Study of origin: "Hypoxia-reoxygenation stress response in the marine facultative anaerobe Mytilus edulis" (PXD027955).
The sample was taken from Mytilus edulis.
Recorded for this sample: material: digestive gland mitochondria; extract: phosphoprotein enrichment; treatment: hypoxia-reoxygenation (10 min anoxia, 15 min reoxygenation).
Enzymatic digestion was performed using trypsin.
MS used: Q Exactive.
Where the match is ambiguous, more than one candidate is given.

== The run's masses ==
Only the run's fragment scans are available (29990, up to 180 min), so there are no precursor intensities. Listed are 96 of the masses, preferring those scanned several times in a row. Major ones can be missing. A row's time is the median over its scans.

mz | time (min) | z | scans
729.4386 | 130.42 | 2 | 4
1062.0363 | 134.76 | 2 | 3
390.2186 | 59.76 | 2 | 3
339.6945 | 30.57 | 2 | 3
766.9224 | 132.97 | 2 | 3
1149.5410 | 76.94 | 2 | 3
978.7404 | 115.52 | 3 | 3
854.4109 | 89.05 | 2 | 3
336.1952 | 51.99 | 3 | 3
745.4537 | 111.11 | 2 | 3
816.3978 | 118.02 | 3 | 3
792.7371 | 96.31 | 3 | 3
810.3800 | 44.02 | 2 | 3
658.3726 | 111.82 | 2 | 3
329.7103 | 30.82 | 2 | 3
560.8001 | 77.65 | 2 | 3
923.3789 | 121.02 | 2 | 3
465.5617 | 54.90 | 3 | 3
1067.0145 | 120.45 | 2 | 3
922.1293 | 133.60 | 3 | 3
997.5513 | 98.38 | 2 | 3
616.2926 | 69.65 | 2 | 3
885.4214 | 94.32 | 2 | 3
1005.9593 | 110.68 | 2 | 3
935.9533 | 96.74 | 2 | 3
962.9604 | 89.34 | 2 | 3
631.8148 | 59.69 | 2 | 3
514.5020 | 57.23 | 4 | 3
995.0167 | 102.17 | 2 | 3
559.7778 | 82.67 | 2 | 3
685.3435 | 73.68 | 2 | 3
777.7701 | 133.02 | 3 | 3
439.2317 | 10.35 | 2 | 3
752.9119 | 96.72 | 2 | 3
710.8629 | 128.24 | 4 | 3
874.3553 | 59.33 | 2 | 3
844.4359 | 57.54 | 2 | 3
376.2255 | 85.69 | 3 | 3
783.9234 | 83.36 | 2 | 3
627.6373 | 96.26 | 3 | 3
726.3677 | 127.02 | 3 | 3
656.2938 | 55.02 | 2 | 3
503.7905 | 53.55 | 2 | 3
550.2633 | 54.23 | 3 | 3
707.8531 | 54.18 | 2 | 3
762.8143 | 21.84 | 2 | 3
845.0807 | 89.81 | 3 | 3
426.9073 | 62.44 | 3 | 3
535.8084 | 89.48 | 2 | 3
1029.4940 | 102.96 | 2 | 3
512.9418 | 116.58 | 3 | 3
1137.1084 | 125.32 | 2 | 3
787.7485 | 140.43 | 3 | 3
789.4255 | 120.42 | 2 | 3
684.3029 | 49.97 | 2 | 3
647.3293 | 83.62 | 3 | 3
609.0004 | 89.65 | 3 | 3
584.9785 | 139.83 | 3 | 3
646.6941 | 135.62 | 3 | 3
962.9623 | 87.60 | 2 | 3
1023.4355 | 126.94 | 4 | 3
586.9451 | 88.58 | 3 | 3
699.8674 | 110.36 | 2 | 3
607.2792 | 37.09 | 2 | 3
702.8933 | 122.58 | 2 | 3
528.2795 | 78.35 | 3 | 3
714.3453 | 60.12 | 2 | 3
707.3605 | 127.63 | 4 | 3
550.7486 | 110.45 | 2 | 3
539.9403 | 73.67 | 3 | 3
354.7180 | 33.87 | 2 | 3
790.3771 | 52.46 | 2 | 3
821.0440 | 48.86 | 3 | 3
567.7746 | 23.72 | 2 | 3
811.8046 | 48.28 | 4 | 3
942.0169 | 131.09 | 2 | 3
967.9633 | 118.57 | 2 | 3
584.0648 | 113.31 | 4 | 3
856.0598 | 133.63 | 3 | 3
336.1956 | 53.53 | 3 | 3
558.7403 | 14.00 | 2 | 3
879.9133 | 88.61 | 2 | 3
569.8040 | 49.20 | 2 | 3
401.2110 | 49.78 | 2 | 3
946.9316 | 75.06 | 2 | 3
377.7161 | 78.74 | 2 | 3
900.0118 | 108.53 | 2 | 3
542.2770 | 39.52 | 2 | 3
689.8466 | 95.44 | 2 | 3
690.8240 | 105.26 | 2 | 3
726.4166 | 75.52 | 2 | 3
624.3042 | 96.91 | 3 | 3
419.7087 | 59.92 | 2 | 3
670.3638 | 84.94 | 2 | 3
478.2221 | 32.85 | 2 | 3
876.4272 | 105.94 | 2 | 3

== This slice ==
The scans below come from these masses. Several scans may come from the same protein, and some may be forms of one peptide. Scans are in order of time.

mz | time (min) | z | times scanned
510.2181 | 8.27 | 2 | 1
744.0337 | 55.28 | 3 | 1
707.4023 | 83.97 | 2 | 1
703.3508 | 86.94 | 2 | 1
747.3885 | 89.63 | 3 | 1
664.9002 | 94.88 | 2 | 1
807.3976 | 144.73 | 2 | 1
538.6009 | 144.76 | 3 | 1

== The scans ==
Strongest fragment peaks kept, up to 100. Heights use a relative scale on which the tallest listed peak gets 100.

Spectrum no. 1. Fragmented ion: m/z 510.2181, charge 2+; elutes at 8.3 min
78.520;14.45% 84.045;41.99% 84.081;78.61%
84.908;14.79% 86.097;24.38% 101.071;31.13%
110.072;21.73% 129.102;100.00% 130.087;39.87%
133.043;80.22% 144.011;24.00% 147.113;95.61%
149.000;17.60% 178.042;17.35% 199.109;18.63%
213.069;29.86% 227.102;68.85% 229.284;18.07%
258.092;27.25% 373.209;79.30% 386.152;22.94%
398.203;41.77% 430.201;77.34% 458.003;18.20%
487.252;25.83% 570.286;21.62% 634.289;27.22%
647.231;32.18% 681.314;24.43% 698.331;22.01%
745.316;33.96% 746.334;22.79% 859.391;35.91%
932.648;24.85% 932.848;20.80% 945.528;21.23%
What each peak is:
147.113,y1 +K
373.209,y3 +PE
487.252,y4 +N
634.289,y5 +M(+15.99)
859.391,y7 +PQ
430.201,y7²⁺
258.092,b2 +C(+57.02)P
386.152,b3 +Q
647.231,b5 +M(+15.99)N
129.102,y1-H2O
130.087,y1-NH3
570.286,y5-CH4SO
745.316,y6-NH3
398.203,y7-CH4SO²⁺
133.043,a1
199.109,internal PE-CO
227.102,internal PE
84.045,immonium E-H2O
84.081,immonium K-NH3
101.071,immonium Q
Possible identities: {"C(+57.02)PQM(+15.99)NPEK": 0.99}
Protein: Glycylpeptide N-tetradecanoyltransferase (MEDL_43, A0A8S3PP09)

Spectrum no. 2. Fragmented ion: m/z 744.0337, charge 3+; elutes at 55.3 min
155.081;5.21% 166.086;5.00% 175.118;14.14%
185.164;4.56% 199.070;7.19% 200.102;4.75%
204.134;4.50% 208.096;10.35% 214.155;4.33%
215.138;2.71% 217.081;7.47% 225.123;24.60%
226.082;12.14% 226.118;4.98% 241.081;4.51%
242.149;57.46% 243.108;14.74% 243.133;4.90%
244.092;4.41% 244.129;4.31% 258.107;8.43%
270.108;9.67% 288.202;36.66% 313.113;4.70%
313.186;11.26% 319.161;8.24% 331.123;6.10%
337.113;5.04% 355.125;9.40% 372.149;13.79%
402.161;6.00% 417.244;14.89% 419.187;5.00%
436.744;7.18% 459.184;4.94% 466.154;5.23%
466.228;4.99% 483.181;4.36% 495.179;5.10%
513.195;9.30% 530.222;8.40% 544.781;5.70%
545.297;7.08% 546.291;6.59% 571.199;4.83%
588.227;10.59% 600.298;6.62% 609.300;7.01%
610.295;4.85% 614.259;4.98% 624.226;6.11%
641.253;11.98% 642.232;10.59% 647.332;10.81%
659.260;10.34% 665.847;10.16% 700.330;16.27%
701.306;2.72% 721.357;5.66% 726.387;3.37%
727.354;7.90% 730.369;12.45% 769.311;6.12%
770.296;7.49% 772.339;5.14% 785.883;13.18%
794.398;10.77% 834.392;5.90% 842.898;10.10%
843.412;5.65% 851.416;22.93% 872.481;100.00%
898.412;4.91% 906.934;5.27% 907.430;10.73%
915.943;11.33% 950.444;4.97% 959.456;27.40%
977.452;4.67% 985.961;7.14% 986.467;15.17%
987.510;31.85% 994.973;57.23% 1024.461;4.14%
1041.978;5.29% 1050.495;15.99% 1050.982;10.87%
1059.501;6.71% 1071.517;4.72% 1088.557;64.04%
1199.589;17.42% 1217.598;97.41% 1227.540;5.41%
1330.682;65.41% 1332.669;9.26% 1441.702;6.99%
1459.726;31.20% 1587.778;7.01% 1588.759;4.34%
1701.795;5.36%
What each peak is:
175.118,y1 +R
288.202,y2 +I
417.244,y3 +E
546.291,y4 +E
647.332,y5 +T
872.481,y7 +KP
436.744,y7²⁺
987.510,y8 +D
1088.557,y9 +T
544.781,y9²⁺
1217.598,y10 +E
609.300,y10²⁺
1330.682,y11 +I
665.847,y11²⁺
1459.726,y12 +E
730.369,y12²⁺
1587.778,y13 +Q
794.398,y13²⁺
851.416,y14²⁺ +N
915.943,y15²⁺ +E
959.456,y16²⁺ +S
994.973,y17²⁺ +A
242.149,b2 +IQ
313.186,b3 +A
842.898,b15²⁺
907.430,b16²⁺ +E
727.354,y6-NH3
1071.517,y9-NH3
1199.589,y10-H2O
600.298,y10-H2O²⁺
1441.702,y12-H2O
721.357,y12-H2O²⁺
785.883,y13-NH3²⁺
906.934,y15-H2O²⁺
950.444,y16-H2O²⁺
985.961,y17-H2O²⁺
986.467,y17-NH3²⁺
1050.495,y18-NH3²⁺
225.123,b2-NH3
834.392,b15-NH3²⁺
898.412,b16-H2O²⁺
214.155,a2
199.070,internal SE-H2O
200.102,internal QA
215.138,internal EI-CO
217.081,internal SE
226.082,internal EN-H2O
243.108,internal NQ
243.133,internal EI
244.092,internal EN
244.129,internal DK
258.107,internal QE
313.113,internal SEN-H2O
331.123,internal SEN
372.149,internal ENQ
402.161,internal ASEN
459.184,internal SENQ
Possible identities: {"IQASENQEIETDKPTEEIR": 0.99}
Protein: Glycylpeptide N-tetradecanoyltransferase (MEDL_43, A0A8S3PP09)

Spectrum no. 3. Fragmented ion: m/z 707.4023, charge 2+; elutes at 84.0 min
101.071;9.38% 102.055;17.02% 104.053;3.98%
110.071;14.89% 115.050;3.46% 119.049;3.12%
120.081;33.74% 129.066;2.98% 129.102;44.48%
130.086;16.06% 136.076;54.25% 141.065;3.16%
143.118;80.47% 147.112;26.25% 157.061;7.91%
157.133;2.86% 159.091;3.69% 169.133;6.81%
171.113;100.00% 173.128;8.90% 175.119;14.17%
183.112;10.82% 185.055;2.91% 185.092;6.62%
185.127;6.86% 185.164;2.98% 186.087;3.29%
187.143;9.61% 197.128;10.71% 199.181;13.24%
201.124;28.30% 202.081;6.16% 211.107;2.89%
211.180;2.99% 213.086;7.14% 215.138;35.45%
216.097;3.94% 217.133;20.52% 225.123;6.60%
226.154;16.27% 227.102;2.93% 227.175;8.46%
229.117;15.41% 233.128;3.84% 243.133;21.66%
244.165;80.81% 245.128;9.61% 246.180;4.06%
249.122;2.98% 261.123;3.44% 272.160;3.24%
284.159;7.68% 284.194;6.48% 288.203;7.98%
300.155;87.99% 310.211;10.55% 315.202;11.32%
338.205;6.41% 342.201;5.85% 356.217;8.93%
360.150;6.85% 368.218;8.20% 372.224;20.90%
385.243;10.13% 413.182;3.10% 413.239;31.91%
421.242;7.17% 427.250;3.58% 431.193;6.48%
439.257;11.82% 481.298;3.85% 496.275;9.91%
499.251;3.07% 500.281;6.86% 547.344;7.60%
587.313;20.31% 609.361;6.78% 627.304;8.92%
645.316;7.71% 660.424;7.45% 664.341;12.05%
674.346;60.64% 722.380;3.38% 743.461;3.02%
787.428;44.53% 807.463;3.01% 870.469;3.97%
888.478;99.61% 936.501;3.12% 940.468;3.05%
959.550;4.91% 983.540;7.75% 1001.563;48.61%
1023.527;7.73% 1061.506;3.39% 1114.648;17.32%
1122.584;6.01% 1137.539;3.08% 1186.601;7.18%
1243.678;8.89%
What each peak is:
147.112,y1 +K
244.165,y2 +P
315.202,y3 +A
372.224,y4 +G
500.281,y5 +Q
587.313,y6 +S
674.346,y7 +S
787.428,y8 +L
888.478,y9 +T
1001.563,y10 +L
1114.648,y11 +L
1243.678,y12 +E
171.113,b2 +AV
300.155,b3 +E
413.239,b4 +L
129.102,y1-H2O
130.086,y1-NH3
226.154,y2-H2O
870.469,y9-H2O
609.361,b6-H2O
143.118,a2
272.160,a3
385.243,a4
129.066,internal GA
173.128,internal LS-CO
183.112,internal LS-H2O
186.087,internal QG
187.143,internal LT-CO
197.128,internal LT-H2O
199.181,internal LL-CO
201.124,internal LS
211.107,internal VE-H2O
215.138,internal LT
216.097,internal SQ
225.123,internal EL-H2O
227.175,internal LL
229.117,internal VE
243.133,internal EL
338.205,internal ELL-H2O
342.201,internal VEL
356.217,internal ELL
360.150,internal SSQG
101.071,immonium Q
102.055,immonium E
Possible identities: {"AVELLTLSSQGAPK": 0.99}
Protein: Glycylpeptide N-tetradecanoyltransferase (MEDL_43, A0A8S3PP09)

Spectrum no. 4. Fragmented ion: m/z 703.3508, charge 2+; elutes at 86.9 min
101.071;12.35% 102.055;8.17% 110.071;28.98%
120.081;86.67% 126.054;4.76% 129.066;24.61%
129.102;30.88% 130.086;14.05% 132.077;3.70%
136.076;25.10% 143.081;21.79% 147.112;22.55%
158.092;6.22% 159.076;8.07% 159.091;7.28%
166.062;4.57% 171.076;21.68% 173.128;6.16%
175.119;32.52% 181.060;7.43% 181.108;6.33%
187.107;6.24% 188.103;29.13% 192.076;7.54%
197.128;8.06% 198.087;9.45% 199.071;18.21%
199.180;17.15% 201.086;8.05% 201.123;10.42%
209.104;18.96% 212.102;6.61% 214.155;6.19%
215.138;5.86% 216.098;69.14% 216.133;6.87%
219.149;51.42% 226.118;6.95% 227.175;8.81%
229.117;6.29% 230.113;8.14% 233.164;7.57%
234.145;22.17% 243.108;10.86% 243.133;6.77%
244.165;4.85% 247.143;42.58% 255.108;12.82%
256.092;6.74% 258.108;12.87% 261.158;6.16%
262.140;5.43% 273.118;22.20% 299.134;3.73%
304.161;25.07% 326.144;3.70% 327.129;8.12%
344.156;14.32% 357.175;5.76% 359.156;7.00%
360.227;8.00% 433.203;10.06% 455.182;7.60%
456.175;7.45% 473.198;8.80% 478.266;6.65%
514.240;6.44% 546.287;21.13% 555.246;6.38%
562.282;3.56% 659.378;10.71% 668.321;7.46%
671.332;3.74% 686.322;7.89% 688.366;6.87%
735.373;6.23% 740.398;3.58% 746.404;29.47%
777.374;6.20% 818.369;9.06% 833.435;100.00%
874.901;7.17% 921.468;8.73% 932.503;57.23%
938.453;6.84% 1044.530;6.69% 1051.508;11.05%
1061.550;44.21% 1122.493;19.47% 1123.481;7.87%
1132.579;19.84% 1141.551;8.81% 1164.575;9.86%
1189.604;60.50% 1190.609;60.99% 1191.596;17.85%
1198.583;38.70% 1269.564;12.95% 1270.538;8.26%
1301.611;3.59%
What each peak is: nothing assigned
Possible identities: unassigned

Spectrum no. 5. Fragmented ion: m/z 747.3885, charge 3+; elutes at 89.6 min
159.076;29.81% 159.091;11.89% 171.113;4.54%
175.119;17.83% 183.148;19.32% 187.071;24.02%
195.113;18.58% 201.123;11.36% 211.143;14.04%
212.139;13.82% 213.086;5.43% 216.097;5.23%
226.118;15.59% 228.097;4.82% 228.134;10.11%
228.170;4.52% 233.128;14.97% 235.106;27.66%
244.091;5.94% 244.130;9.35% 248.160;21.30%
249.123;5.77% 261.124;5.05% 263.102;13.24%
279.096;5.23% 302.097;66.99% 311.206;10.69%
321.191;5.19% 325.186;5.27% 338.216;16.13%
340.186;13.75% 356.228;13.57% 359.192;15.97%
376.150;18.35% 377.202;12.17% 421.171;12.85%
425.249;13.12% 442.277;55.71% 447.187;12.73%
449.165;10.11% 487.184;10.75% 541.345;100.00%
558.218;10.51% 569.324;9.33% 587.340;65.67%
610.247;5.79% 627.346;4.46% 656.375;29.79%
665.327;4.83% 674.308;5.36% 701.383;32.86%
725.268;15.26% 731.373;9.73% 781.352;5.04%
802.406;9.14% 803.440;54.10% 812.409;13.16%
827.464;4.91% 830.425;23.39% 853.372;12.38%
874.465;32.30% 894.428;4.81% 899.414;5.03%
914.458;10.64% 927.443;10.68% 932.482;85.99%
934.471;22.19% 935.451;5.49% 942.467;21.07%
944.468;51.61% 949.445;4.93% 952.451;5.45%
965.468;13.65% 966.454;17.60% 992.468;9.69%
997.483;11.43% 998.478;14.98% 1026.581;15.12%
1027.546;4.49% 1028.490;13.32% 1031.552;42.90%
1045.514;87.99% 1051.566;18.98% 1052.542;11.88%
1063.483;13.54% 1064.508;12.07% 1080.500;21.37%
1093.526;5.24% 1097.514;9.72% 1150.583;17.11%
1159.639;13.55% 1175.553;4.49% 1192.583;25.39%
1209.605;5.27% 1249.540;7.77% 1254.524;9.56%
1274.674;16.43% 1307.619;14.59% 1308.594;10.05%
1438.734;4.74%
What each peak is: nothing assigned
Possible identities: not identified

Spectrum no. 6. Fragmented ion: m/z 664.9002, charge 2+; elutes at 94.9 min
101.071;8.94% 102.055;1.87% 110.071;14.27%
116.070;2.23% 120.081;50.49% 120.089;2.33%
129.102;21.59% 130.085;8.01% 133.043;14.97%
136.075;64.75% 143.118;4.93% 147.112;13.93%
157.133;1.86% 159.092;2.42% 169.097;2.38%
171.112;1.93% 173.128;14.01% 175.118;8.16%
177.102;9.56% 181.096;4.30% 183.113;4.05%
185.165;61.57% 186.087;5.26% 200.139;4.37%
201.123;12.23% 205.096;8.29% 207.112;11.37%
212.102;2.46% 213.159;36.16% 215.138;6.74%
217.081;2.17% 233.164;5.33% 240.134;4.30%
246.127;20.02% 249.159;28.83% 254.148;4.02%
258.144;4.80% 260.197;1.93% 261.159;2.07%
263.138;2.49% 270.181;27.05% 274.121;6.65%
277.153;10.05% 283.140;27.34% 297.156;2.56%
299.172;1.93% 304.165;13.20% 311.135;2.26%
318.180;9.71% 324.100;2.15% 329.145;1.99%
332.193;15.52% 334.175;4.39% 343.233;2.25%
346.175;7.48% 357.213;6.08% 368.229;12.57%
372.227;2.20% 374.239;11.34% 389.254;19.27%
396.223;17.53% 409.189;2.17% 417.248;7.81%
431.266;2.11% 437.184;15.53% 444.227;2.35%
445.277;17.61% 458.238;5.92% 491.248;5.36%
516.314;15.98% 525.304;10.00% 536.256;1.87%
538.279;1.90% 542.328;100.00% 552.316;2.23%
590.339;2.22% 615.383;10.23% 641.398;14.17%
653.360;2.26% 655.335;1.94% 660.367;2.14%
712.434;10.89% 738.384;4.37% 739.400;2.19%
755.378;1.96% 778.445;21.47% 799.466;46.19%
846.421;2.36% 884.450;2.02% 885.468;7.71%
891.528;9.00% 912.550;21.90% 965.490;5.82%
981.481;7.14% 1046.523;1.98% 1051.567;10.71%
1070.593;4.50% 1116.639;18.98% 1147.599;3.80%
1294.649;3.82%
What each peak is:
147.112,y1 +K
260.197,y2 +I
374.239,y3 +N
445.277,y4 +A
542.328,y5 +P
641.398,y6 +V
712.434,y7 +A
799.466,y8 +S
912.550,y9 +I
1116.639,y11 +GF
213.159,b2 +LV
270.181,b3 +G
417.248,b4 +F
129.102,y1-H2O
130.085,y1-NH3
357.213,y3-NH3
525.304,y5-NH3
185.165,a2
389.254,a4
143.118,internal AV-CO
169.097,internal PA
171.112,internal AV
173.128,internal IS-CO
177.102,internal GF-CO
183.113,internal IS-H2O
186.087,internal AN
201.123,internal IS
205.096,internal GF
233.164,internal FI-CO
240.134,internal SAV-H2O
258.144,internal SAV
261.159,internal FI
283.140,internal PAN
299.172,internal ANI
304.165,internal VGF
318.180,internal GFI
396.223,internal PANI
120.081,immonium F
Possible identities: {"LVGFISAVPANIK": 0.99}
Protein: Glycylpeptide N-tetradecanoyltransferase (MEDL_43, A0A8S3PP09)

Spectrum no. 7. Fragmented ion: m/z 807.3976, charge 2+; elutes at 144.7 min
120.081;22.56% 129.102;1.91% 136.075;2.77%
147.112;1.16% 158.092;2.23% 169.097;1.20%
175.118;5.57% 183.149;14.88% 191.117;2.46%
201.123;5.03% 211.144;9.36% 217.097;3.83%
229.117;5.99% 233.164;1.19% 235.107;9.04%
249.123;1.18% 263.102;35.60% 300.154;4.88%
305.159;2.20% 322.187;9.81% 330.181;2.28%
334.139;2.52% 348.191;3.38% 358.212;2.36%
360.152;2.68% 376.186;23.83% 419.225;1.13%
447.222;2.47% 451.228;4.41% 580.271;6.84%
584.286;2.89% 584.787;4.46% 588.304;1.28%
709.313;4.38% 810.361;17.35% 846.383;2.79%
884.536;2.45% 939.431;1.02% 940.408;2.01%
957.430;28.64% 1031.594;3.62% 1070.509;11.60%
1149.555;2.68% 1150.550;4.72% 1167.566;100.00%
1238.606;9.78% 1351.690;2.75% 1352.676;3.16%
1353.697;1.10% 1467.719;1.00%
What each peak is:
175.118,y1 +R
322.187,y2 +F
451.228,y3 +E
580.271,y4 +E
709.313,y5 +E
810.361,y6 +T
957.430,y7 +F
1070.509,y8 +L
1167.566,y9 +P
584.286,y9²⁺
1238.606,y10 +A
1351.690,y11 +L
263.102,b2 +FD
376.186,b3 +L
447.222,b4 +A
158.092,y1-NH3
305.159,y2-NH3
940.408,y7-NH3
1149.555,y9-H2O
1150.550,y9-NH3
235.107,a2
348.191,a3
419.225,a4
169.097,internal AP
183.149,internal PL-CO
201.123,internal DL-CO
211.144,internal PL
229.117,internal DL
249.123,internal FT
300.154,internal DLA
358.212,internal PLF
588.304,internal PLFTE
120.081,immonium F
Possible identities: {"FDLAPLFTEEEFR": 0.99}
Protein: Glycylpeptide N-tetradecanoyltransferase (MEDL_43, A0A8S3PP09)

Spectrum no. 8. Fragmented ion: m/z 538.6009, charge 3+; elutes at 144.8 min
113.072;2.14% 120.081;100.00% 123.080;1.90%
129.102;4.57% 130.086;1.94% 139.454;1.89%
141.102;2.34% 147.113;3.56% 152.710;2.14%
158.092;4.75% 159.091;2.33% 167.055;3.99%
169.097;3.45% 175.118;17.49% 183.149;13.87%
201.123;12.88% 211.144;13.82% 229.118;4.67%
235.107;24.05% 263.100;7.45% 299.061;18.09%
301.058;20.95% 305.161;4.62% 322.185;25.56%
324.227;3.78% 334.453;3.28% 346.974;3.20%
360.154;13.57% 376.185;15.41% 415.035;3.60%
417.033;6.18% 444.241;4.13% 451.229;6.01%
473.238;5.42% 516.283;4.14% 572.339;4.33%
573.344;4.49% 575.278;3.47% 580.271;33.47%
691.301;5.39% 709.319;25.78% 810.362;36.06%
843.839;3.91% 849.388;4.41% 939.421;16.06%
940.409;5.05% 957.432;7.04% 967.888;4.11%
Same neutral mass as scan 7, in a different charge state and at about the same time. Recurring here: that scan's b3, y1, y2, y3, y4, y5, y6 and y7.
What each peak is:
175.118,y1 +R
322.185,y2 +F
451.229,y3 +E
580.271,y4 +E
709.319,y5 +E
810.362,y6 +T
957.432,y7 +F
263.100,b2 +FD
376.185,b3 +L
158.092,y1-NH3
305.161,y2-NH3
691.301,y5-H2O
939.421,y7-H2O
940.409,y7-NH3
575.278,y9-H2O²⁺
235.107,a2
141.102,internal AP-CO
169.097,internal AP
183.149,internal PL-CO
201.123,internal DL-CO
211.144,internal PL
229.118,internal DL
120.081,immonium F
Possible identities: {"FDLAPLFTEEEFR": 0.99}
Protein: Glycylpeptide N-tetradecanoyltransferase (MEDL_43, A0A8S3PP09)

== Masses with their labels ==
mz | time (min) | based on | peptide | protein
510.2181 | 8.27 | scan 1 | C(+57.02)PQM(+15.99)NPEK | Glycylpeptide N-tetradecanoyltransferase (A0A8S3PP09)
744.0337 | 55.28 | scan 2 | IQASENQEIETDKPTEEIR | Glycylpeptide N-tetradecanoyltransferase (A0A8S3PP09)
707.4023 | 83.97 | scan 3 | AVELLTLSSQGAPK | Glycylpeptide N-tetradecanoyltransferase (A0A8S3PP09)
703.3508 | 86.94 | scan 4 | unknown | -
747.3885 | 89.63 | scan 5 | unknown | -
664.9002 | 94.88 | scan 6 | LVGFISAVPANIK | Glycylpeptide N-tetradecanoyltransferase (A0A8S3PP09)
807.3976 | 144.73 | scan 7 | FDLAPLFTEEEFR | Glycylpeptide N-tetradecanoyltransferase (A0A8S3PP09)
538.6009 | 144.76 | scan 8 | FDLAPLFTEEEFR | Glycylpeptide N-tetradecanoyltransferase (A0A8S3PP09)

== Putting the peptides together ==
- Scans 1, 2, 3, 6, 7 and 8: 5 peptides of Glycylpeptide N-tetradecanoyltransferase (MEDL_43, A0A8S3PP09). These scans cover residues 149-162, 187-205, 281-293, 419-431 and 541-548 of its 554 residues.